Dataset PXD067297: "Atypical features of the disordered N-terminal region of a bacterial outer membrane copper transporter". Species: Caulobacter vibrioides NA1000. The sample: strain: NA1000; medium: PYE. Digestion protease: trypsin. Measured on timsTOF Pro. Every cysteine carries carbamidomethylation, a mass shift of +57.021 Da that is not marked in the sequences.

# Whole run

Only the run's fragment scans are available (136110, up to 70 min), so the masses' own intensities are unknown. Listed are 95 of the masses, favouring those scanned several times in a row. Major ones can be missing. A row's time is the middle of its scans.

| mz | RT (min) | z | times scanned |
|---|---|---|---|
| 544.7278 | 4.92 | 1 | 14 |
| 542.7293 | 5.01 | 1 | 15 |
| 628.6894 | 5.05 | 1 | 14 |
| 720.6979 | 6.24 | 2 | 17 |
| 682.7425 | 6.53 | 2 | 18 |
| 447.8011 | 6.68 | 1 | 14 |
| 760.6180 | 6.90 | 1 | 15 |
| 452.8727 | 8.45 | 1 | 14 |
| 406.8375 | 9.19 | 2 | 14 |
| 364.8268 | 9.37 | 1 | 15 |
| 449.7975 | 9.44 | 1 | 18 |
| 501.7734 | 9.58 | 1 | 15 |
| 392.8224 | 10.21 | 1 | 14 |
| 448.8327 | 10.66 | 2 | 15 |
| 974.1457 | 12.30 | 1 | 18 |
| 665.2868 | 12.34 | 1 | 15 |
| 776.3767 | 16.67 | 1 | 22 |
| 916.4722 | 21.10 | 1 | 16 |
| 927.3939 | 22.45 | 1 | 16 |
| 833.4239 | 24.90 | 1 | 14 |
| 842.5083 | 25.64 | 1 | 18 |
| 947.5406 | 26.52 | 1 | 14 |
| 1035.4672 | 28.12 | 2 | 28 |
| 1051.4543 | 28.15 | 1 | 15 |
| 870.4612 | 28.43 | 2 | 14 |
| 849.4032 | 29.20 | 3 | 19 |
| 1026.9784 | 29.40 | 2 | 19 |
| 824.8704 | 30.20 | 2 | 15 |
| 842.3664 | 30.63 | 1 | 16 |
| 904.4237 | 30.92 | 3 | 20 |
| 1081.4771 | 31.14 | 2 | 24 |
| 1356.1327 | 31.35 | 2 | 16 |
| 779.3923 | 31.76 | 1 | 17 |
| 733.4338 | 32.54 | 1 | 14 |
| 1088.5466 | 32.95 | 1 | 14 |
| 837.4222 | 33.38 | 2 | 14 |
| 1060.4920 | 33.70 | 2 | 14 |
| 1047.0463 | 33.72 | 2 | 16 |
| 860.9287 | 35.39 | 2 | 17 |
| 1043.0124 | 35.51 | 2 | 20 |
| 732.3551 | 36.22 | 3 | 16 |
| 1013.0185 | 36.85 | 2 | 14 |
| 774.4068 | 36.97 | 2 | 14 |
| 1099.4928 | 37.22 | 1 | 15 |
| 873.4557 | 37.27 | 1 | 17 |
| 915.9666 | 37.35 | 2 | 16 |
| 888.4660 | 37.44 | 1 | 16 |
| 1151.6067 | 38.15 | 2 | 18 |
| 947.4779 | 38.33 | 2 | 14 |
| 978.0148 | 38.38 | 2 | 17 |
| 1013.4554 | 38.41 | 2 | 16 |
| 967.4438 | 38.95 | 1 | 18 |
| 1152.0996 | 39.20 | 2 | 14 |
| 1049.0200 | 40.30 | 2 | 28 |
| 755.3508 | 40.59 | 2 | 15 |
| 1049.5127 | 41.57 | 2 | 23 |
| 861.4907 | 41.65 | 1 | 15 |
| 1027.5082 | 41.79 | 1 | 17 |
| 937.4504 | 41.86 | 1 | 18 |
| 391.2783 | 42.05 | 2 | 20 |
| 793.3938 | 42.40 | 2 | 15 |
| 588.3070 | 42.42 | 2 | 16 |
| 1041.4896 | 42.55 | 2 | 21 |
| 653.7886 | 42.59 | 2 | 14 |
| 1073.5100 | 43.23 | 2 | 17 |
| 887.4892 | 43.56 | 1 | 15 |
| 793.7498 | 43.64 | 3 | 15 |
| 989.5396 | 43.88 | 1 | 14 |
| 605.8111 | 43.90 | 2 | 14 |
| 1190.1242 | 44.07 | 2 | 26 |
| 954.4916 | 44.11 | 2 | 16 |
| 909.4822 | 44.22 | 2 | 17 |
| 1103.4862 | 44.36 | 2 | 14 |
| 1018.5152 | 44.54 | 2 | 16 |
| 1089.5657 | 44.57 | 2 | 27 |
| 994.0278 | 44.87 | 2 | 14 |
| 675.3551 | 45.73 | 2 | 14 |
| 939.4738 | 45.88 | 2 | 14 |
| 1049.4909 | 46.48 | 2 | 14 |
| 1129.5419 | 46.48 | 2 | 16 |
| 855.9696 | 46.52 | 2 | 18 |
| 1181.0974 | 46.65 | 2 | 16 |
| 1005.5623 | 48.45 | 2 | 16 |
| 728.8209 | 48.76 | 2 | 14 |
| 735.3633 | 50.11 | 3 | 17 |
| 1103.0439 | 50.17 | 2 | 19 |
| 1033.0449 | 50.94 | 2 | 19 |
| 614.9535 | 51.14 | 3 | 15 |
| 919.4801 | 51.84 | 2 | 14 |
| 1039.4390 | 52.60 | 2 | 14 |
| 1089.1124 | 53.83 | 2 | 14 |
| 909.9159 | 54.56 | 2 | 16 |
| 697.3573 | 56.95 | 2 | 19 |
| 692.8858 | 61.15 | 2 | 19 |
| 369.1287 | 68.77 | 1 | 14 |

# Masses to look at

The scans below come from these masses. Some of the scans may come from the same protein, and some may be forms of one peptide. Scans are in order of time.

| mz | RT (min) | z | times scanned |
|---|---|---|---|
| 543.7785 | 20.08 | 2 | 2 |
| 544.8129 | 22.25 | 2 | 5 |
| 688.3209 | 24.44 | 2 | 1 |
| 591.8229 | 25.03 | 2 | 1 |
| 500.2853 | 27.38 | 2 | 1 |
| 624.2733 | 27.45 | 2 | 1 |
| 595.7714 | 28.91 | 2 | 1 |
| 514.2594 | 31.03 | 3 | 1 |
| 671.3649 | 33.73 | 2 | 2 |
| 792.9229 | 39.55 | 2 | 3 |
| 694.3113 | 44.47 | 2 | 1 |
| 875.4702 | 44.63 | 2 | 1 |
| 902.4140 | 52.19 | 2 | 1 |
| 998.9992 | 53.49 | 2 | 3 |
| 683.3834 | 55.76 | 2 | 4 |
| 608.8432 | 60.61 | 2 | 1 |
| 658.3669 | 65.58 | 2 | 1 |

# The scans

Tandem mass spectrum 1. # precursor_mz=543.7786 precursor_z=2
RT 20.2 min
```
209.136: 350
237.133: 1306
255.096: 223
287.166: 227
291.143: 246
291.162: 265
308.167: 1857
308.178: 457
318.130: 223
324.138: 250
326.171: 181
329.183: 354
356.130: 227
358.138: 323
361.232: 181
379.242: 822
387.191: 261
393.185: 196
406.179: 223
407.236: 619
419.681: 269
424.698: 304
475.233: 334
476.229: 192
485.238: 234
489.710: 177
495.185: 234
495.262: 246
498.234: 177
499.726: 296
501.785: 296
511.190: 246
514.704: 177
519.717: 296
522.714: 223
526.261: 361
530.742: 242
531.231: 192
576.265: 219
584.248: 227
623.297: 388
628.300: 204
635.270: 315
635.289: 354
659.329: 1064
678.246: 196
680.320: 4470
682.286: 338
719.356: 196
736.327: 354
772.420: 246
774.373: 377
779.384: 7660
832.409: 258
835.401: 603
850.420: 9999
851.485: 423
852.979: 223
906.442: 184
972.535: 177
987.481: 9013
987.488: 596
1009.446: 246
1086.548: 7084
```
Candidates, best first: {"VHAVGMYGPR": "99%"}
Source protein: 5-aminolevulinate synthase (CCNA_01417, A0A0H3C6H4)
Assignments: a2 209.136, b2 237.133, b3 308.167, a4 379.242, b4 407.236, y4-NH3 475.233, y5 623.297, y6 680.320, y7 779.384, y8 850.420, y9 987.481, precursor 1086.548

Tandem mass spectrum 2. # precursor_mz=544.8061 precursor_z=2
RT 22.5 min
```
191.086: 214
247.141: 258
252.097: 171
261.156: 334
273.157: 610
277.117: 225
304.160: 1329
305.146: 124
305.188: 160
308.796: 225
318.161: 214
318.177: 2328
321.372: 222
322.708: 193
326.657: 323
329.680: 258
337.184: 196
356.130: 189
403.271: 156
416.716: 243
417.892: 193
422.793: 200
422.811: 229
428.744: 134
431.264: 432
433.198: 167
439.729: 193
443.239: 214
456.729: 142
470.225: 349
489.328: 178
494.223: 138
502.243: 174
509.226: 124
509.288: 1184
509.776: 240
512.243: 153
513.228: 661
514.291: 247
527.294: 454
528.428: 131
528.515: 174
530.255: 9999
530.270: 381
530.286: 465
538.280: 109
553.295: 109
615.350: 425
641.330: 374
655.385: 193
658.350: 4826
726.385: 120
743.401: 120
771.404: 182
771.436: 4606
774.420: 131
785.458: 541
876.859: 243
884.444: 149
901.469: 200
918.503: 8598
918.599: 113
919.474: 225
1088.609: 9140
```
Candidates, best first: {"AVFLKPEER": "99%"}
Source protein: Gluconate kinase (CCNA_00968, A0A0H3C6T3)
Assignments: internal VF 247.141, y2 304.160, b3 318.177, y5 2+ 329.680, a4 403.271, b4 431.264, y3 433.198, y8 2+ 509.288, y4-H2O 512.243, y4-NH3 513.228, y4 530.255, y5-NH3 641.330, y5 658.350, y6 771.436, b7 785.458, y7-NH3 901.469, y7 918.503, precursor 1088.609

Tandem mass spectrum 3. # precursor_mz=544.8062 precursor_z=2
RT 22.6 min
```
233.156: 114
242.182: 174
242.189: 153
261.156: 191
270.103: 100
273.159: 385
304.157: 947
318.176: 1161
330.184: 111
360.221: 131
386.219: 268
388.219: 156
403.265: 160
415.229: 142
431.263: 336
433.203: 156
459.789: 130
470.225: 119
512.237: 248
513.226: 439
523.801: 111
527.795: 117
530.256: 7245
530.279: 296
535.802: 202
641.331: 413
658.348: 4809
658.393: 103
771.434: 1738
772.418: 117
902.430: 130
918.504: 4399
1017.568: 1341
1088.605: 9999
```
The same precursor as scan 2 and at about the same time. The peaks in common include scan 2's b3, b4, y2, y3, y4, y5, y6 and y7.
Candidates, best first: {"AVFLKPEER": "99%"}
Source protein: Gluconate kinase (CCNA_00968, A0A0H3C6T3)
Assignments: internal FL 261.156, y2 304.157, b3 318.176, y6 2+ 386.219, b4 431.263, y3 433.203, y4-H2O 512.237, y4-NH3 513.226, y4 530.256, precursor-H2O 2+ 535.802, y5-NH3 641.331, y5 658.348, y6 771.434, y7 918.504, y8 1017.568, precursor 1088.605

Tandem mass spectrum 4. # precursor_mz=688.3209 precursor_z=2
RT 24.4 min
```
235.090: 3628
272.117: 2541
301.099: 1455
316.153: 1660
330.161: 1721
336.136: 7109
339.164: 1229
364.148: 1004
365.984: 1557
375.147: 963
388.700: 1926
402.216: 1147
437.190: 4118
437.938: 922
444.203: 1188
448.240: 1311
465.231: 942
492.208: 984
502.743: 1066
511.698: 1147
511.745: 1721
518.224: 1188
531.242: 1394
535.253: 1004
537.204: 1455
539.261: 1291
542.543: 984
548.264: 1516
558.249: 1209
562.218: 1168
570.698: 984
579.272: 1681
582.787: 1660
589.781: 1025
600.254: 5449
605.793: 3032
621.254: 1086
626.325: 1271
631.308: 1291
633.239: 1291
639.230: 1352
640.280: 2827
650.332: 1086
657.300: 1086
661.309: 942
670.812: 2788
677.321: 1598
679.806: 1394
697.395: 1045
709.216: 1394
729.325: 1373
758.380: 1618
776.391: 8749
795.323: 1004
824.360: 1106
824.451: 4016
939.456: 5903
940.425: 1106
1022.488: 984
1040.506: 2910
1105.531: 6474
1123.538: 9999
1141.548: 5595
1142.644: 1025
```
Candidates, best first: {"KGFDTQVYTTSE": "80%", "something else": "20%"}
Source protein: 3-isopropylmalate dehydrogenase (leuB, Q9ABN3), if the peptide is right
Assignments: y2 235.090, b6-H2O 2+ 330.161, y3 336.136, b6 2+ 339.164, internal FDT 364.148, b7 2+ 388.700, y4 437.190, internal VYTT 465.231, internal FDTQ 492.208, b9-H2O 2+ 511.745, y5 600.254, b11-H2O 2+ 605.793, b6 677.321, precursor-NH3 2+ 679.806, b7-H2O 758.380, b7 776.391, b8 939.456, b9-H2O 1022.488, b9 1040.506, b10-H2O 1123.538, b10 1141.548

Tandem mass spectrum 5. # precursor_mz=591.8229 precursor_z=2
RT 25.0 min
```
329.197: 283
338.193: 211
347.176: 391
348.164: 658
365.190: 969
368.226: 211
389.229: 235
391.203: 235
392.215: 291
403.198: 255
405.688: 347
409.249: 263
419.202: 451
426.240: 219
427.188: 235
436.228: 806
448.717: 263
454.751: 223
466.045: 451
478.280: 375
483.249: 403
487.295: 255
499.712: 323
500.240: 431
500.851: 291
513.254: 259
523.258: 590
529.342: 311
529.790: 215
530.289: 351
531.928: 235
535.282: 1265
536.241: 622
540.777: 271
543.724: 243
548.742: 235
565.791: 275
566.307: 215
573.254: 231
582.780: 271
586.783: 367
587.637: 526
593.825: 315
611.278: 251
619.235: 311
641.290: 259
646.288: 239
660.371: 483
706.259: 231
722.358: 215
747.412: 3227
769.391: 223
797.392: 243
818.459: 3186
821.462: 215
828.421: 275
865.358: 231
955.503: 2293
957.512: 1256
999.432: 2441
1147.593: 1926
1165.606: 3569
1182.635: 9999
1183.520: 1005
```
Candidates, best first: {"LNHASMIAGIR": "99%"}
Source protein: 5-aminolevulinate synthase (CCNA_01417, A0A0H3C6H4)
Assignments: b3-H2O 347.176, b3-NH3 348.164, b3 365.190, internal ASMI 403.198, b4-NH3 419.202, b4 436.228, b5 523.258, y5 529.342, y10 2+ 535.282, y7 747.412, y9 955.503, precursor 1182.635

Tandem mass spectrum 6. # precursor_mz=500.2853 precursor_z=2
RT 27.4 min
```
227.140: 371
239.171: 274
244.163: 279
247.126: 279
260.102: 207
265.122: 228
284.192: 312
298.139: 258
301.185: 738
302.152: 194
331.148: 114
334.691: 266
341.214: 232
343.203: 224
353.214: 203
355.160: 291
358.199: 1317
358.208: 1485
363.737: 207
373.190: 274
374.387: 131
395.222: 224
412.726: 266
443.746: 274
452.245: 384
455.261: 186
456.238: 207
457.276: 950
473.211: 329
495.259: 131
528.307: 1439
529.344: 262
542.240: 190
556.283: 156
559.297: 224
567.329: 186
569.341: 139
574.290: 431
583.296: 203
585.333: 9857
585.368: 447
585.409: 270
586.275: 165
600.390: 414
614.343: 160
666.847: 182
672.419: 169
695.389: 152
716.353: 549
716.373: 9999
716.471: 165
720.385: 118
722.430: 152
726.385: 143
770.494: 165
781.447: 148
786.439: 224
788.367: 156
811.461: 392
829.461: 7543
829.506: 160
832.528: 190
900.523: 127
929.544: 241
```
Candidates, best first: {"AVLMGAVGGPK": "99%"}
Source protein: 3-isopropylmalate dehydrogenase (leuB, Q9ABN3)
Assignments: y2-NH3 227.140, y2 244.163, b3 284.192, y3 301.185, internal LMG 302.152, y4 358.208, internal LMGA 373.190, y5 457.276, y6 528.307, y7 585.333, y8 716.373, y9 829.461

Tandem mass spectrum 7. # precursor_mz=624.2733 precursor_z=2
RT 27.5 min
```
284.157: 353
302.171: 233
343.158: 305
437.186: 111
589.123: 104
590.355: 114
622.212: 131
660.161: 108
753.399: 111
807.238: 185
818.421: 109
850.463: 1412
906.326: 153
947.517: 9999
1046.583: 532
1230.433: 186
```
Candidates, best first: {"GFDTQVYTTSE": "60%", "something else": "40%"}
Source protein: 3-isopropylmalate dehydrogenase (leuB, Q9ABN3), if the peptide is right
Assignments: y4 437.186

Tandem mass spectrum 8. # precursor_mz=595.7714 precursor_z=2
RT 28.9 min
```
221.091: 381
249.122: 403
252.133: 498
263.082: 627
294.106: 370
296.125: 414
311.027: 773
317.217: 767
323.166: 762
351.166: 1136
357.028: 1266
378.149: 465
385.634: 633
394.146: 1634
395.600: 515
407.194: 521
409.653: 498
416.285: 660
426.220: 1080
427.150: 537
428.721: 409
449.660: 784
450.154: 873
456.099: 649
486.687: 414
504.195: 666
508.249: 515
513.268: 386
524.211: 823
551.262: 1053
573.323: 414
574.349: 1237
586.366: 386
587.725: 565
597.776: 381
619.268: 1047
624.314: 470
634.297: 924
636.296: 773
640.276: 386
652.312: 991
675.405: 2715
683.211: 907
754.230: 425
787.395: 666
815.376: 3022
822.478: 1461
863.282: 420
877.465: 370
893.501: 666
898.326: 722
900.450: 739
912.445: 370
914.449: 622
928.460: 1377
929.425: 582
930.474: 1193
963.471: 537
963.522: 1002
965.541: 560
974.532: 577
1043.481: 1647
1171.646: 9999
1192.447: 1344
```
Candidates, best first: {"KYGAMTYLDE": "98%"}
Source protein: 5-aminolevulinate synthase (CCNA_01417, A0A0H3C6H4)
Assignments: y2 263.082, b5 551.262, a6 624.314, b6-H2O 634.297, y5 640.276, b6 652.312, b7 815.376, b8 928.460, b9 1043.481

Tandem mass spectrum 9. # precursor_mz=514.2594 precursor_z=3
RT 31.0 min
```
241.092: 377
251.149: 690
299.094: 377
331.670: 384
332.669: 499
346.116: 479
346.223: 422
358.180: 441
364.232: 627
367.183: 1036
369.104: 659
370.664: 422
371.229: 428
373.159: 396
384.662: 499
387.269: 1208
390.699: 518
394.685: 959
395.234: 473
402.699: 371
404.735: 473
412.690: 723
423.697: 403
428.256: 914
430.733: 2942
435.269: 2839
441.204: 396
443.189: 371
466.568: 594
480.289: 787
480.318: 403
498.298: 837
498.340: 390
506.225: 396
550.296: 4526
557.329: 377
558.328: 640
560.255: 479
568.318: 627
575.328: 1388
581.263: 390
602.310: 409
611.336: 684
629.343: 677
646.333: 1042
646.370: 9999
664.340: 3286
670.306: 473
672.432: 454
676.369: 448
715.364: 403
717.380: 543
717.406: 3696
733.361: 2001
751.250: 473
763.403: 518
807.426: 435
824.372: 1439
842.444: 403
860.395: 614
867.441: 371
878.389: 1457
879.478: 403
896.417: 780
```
Candidates, best first: {"HILADNCAMQLVR": "99%"}
Source protein: 3-isopropylmalate dehydrogenase (leuB, Q9ABN3)
Assignments: b2 251.149, b6 2+ 332.669, internal NCA 346.116, b3-H2O 346.223, b3 364.232, y3 387.269, b7 2+ 412.690, b4 435.269, y4-NH3 498.298, b5 550.296, y5-NH3 629.343, b6-H2O 646.333, y5 646.370, b6 664.340, y6 717.406, b7 824.372, y7-NH3 860.395, b8-NH3 878.389

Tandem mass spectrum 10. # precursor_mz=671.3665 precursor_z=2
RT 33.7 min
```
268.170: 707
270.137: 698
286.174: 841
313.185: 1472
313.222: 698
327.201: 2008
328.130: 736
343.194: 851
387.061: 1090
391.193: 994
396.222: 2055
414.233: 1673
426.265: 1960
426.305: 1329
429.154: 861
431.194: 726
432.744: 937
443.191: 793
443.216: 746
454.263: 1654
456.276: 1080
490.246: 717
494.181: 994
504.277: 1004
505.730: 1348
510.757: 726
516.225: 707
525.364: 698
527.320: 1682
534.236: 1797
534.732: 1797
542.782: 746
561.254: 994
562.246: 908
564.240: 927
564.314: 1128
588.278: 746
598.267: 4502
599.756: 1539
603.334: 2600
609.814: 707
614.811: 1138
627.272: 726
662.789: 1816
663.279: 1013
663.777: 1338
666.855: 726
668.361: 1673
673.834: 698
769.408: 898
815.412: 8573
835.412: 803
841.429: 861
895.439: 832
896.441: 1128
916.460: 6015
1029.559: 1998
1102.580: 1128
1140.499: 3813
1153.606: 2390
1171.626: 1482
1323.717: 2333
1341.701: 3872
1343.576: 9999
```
Candidates, best first: {"VAAALTPDLKVDE": "99%"}
Source protein: 3-isopropylmalate dehydrogenase (leuB, Q9ABN3)
Assignments: internal ALT 286.174, b4 313.185, internal AAAL 327.201, internal KVD 343.194, b5 426.265, internal PDLK 454.263, y4 490.246, b6 527.320, y5 603.334, internal PDLKVD 668.361, y7 815.412, y8 916.460, y9 1029.559, y11-H2O 1153.606, y11 1171.626

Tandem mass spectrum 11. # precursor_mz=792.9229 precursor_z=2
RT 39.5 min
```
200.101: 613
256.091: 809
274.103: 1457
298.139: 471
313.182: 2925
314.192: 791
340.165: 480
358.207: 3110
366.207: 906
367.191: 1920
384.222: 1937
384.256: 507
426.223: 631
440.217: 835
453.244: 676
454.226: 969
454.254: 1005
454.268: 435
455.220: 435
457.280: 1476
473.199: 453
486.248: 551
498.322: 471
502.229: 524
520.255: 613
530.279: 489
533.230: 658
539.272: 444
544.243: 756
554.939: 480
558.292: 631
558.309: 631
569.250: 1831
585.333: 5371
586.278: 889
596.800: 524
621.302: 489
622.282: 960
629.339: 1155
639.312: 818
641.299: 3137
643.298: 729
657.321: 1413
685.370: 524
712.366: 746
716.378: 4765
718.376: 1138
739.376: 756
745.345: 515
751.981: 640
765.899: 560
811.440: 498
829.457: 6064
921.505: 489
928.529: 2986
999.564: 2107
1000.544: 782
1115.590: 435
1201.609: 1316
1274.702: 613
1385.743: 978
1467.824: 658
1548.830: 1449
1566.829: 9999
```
Candidates, best first: {"QALASDAVLMGAVGGPK": "50%", "QAIASDAVLMGAVGGPK": "50%"}
The sequence fits with Ile and with Leu.
Source protein: 3-isopropylmalate dehydrogenase (leuB, Q9ABN3)
Assignments (first sequence): b2 200.101, internal ASD-H2O 256.091, internal ASD 274.103, b3 313.182, y4 358.207, b4-H2O 366.207, b4-NH3 367.191, b4 384.222, b5-H2O 453.244, b5-NH3 454.226, y5 457.280, b6-NH3 569.250, y7 585.333, b6 586.278, b7-H2O 639.312, b7 657.321, y8 716.378, b8-NH3 739.376, y9 829.457, y10 928.529, y11 999.564, y13 1201.609, y15 1385.743

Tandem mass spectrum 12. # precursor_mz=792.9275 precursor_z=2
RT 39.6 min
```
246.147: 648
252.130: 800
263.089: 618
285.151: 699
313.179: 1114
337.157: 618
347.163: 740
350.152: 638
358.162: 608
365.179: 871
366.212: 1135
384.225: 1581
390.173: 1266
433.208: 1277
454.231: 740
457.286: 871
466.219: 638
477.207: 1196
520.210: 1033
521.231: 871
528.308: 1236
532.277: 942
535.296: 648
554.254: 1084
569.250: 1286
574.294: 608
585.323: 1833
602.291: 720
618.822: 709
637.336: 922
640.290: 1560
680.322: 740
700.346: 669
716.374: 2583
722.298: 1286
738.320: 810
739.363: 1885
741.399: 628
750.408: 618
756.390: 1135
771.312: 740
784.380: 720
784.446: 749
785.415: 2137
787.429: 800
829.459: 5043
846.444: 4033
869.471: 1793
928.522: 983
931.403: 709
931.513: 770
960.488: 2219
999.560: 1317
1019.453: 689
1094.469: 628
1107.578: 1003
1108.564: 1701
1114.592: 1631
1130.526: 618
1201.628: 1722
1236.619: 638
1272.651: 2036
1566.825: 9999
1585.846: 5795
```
Candidates, best first: {"QALASDAVLMGAVGGPK": "50%", "QAIASDAVLMGAVGGPK": "50%"}
The sequence fits with Ile and with Leu.
Source protein: 3-isopropylmalate dehydrogenase (leuB, Q9ABN3)
Assignments (first sequence): b4-H2O 366.212, b4 384.225, b5-NH3 454.231, y5 457.286, y6 528.308, b6-NH3 569.250, b7-NH3 640.290, y8 716.374, b8-NH3 739.363, b8 756.390, y9 829.459, b9 869.471, y10 928.522, y11 999.560, y12 1114.592, y13 1201.628, y14 1272.651

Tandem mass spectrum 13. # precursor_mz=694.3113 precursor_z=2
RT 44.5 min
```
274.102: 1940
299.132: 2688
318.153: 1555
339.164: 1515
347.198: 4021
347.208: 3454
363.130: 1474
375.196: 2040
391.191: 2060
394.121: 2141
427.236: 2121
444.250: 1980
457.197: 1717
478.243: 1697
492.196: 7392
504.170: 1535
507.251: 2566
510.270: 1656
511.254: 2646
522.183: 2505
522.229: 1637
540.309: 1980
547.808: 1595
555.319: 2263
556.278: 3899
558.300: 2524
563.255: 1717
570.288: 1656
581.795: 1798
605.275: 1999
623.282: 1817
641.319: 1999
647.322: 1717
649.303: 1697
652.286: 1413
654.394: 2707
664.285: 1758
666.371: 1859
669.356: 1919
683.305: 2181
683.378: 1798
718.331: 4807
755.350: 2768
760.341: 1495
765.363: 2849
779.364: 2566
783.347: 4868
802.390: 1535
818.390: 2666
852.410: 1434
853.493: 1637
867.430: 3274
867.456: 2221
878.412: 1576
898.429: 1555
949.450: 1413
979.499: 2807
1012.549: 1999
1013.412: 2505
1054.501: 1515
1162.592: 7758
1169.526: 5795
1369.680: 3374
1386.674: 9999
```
Candidates, best first: {"AFGVMGGYITGDAE": "75%", "something else": "25%"}
Source protein: 5-aminolevulinate synthase (CCNA_01417, A0A0H3C6H4), if the peptide is right
Assignments: a4 347.208, b4 375.196, y5 492.196, b6 563.255, y6 605.275, a8 755.350, b8 783.347, b9-H2O 878.412, y10 1013.412, b11 1054.501, b12 1169.526

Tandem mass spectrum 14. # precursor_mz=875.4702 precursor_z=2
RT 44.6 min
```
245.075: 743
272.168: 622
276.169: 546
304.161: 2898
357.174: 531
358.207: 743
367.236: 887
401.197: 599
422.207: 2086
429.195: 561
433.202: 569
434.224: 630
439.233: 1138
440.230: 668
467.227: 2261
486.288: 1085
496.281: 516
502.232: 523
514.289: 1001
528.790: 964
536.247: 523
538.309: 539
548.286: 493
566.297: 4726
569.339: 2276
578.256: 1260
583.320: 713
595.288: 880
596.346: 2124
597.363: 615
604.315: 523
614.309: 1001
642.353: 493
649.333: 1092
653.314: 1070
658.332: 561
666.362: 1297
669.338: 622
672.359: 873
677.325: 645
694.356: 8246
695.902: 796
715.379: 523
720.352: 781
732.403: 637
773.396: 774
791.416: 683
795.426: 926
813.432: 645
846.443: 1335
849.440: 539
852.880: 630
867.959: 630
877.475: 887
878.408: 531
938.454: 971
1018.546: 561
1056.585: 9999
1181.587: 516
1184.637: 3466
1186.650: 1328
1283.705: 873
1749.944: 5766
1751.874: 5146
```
Candidates, best first: {"FGVYVQPINYPTVPR": "99%"}
Source protein: 5-aminolevulinate synthase (CCNA_01417, A0A0H3C6H4)
Assignments: y2 272.168, a3 276.169, b3 304.161, a4 439.233, b4 467.227, y9 2+ 528.790, b5-H2O 548.286, b5 566.297, y5 569.339, y11 2+ 642.353, a6 666.362, b6-NH3 677.325, b6 694.356, y6-NH3 715.379, y6 732.403, b7-H2O 773.396, b7 791.416, y7 846.443, b9 1018.546, y9 1056.585, b10 1181.587, y10 1184.637, y11 1283.705

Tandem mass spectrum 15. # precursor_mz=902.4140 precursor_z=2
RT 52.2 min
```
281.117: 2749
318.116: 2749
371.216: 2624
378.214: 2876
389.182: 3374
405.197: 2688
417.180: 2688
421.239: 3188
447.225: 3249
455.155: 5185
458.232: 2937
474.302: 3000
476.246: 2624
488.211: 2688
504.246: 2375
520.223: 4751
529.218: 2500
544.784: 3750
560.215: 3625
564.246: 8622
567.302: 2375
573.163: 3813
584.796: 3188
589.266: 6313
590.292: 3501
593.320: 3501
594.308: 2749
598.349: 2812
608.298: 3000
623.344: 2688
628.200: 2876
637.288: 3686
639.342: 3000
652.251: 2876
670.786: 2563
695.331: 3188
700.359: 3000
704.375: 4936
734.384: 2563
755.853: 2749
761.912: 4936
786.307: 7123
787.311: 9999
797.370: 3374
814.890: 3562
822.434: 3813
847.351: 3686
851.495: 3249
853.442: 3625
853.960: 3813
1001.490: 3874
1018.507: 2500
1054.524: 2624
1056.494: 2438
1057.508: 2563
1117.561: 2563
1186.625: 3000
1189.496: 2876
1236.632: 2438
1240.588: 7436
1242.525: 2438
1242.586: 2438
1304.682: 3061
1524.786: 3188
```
Candidates, best first: {"AMDVFANLRPAYCFE": "35%", "something else": "65%"}
Source protein: 3-isopropylmalate dehydrogenase (leuB, Q9ABN3), if the peptide is right
Assignments: b3 318.116, a4 389.182, b4 417.180, y3 455.155, b5 564.246, b11-H2O 2+ 584.796, y6 786.307, b9-NH3 1001.490, b9 1018.507, b11 1186.625, y10 1240.588

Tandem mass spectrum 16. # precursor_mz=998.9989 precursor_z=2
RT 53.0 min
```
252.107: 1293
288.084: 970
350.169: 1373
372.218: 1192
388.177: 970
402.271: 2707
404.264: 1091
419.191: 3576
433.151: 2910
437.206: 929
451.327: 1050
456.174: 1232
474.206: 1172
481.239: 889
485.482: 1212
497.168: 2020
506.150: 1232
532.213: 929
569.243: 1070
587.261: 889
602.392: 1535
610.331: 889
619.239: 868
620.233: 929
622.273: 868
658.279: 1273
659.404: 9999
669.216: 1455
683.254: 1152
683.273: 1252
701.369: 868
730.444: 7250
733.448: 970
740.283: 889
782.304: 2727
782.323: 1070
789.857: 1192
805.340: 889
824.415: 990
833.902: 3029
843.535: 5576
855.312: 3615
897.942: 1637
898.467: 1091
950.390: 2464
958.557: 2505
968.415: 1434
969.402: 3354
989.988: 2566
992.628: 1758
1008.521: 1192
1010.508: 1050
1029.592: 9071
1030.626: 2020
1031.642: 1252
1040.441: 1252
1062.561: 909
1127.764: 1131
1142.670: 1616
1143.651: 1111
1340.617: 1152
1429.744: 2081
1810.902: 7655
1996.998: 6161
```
Candidates, best first: {"SVYSMDGDIADLAGTVALAK": "99%"}
Source protein: 5-aminolevulinate synthase (CCNA_01417, A0A0H3C6H4)
Assignments: internal DGD 288.084, b3 350.169, y4 402.271, b4-H2O 419.191, b4 437.206, internal YSMD 497.168, y6 602.392, y7 659.404, b6 683.273, y8 730.444, b7 740.283, y17 2+ 824.415, y9 843.535, b8 855.312, b9-H2O 950.390, y10 958.557, b9 968.415, precursor-H2O 2+ 989.988, y11 1029.592, y12 1142.670, y15 1429.744, y18 1810.902, precursor 1996.998

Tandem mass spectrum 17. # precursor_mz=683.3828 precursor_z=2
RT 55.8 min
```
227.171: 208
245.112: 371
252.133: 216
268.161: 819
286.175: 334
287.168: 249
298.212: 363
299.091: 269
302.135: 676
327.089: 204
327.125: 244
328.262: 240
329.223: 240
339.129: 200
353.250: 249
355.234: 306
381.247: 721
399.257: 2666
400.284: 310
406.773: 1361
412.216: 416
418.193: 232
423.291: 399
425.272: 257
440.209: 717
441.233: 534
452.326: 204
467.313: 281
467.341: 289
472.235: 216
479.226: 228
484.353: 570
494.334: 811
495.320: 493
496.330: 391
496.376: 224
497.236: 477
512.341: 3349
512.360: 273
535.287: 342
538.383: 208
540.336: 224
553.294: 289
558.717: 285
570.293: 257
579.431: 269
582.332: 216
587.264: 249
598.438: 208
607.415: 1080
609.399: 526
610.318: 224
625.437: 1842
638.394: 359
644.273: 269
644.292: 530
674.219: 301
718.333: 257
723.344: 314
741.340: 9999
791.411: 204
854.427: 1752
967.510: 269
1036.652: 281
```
Candidates, best first: {"ATLLLLPGDGIGPE": "99%"}
Source protein: 3-isopropylmalate dehydrogenase (leuB, Q9ABN3)
Assignments: y2 245.112, b3-H2O 268.161, b3 286.175, y3 302.135, b4-H2O 381.247, b4 399.257, internal PGDGI 440.209, y5 472.235, b5-H2O 494.334, internal PGDGIG 497.236, b5 512.341, y6 587.264, b6-H2O 607.415, b6 625.437, y7 644.292, y8-H2O 723.344, y8 741.340, y9 854.427, y10 967.510

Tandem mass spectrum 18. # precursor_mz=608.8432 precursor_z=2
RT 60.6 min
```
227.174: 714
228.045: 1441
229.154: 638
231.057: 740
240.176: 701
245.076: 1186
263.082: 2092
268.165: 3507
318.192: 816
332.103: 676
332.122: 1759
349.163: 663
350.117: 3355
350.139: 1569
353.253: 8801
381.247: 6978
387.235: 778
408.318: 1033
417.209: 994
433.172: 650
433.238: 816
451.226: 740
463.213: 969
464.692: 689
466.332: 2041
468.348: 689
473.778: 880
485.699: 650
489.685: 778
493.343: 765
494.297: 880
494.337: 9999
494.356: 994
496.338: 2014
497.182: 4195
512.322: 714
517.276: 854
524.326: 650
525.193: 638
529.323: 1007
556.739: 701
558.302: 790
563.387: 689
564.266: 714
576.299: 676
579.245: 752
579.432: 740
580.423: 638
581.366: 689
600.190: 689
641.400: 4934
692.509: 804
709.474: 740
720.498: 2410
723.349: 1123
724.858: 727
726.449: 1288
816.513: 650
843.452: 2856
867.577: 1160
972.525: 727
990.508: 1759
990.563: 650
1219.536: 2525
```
Candidates, best first: {"ILPGLIIFSDE": "99%"}
Source protein: 5-aminolevulinate synthase (CCNA_01417, A0A0H3C6H4)
Assignments: b2 227.174, y2-H2O 245.076, internal LPG 268.165, y3-H2O 332.103, y3 350.117, a4 353.253, b4 381.247, internal IFSD 463.213, y4 497.182, internal PGLIIF 641.400, b7 720.498, y6 723.349, y9 990.508

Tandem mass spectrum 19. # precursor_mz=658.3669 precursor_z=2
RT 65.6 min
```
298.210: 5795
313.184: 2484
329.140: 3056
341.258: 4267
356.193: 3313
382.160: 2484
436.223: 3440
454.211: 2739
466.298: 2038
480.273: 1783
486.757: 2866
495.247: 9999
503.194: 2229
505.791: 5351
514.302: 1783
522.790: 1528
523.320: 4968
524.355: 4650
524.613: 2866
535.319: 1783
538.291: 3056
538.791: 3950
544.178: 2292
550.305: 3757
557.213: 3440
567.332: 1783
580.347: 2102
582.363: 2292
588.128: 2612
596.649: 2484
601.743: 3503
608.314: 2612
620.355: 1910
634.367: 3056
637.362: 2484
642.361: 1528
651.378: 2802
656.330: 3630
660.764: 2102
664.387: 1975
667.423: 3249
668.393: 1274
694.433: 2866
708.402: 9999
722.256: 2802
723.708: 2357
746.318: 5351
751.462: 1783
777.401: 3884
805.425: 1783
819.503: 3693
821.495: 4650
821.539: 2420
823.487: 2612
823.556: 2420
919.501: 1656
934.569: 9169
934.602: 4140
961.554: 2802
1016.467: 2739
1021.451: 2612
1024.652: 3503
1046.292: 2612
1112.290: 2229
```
Candidates, best first: {"GLANPLAAILSFE": "70%", "something else": "30%"}
Source protein: 3-isopropylmalate dehydrogenase (leuB, Q9ABN3), if the peptide is right
Assignments: internal AIL 298.210, b4 356.193, y3 382.160, b5-NH3 436.223, y4 495.247, b7 637.362, b8 708.402, b9 821.495, b10 934.569

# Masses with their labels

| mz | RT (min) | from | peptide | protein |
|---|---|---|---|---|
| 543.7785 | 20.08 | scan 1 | VHAVGMYGPR | 5-aminolevulinate synthase (A0A0H3C6H4) |
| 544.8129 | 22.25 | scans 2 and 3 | AVFLKPEER | Gluconate kinase (A0A0H3C6T3) |
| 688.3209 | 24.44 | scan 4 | KGFDTQVYTTSE (uncertain) | leuB, if the peptide is right |
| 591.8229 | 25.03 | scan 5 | LNHASMIAGIR | 5-aminolevulinate synthase (A0A0H3C6H4) |
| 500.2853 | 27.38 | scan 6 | AVLMGAVGGPK | leuB |
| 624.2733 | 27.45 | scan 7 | GFDTQVYTTSE (uncertain) | leuB, if the peptide is right |
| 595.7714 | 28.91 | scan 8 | KYGAMTYLDE | 5-aminolevulinate synthase (A0A0H3C6H4) |
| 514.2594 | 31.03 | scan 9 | HILADNCAMQLVR | leuB |
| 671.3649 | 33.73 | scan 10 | VAAALTPDLKVDE | leuB |
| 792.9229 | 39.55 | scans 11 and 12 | QALASDAVLMGAVGGPK (I or L uncertain) | leuB |
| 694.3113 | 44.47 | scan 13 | AFGVMGGYITGDAE (uncertain) | 5-aminolevulinate synthase (A0A0H3C6H4), if the peptide is right |
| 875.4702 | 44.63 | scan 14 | FGVYVQPINYPTVPR | 5-aminolevulinate synthase (A0A0H3C6H4) |
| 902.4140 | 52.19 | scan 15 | AMDVFANLRPAYCFE (only a guess) | leuB, if the peptide is right |
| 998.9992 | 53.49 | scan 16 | SVYSMDGDIADLAGTVALAK | 5-aminolevulinate synthase (A0A0H3C6H4) |
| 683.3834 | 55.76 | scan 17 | ATLLLLPGDGIGPE | leuB |
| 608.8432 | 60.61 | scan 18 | ILPGLIIFSDE | 5-aminolevulinate synthase (A0A0H3C6H4) |
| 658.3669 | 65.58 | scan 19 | GLANPLAAILSFE (uncertain) | leuB, if the peptide is right |

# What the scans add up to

- Scans 1, 5, 8, 14, 16 and 18: 6 peptides of 5-aminolevulinate synthase (CCNA_01417, A0A0H3C6H4). These scans cover residues 129-150, 186-225 and 352-366 of its 408 residues. Scan 13 may belong here too.
- Scans 6, 9, 10, 11, 12 and 17: 5 peptides of 3-isopropylmalate dehydrogenase (leuB, Q9ABN3). These scans cover residues 2-15, 23-35, 57-73 and 216-228 of its 350 residues. Scans 4, 7, 15 and 19 may belong here too.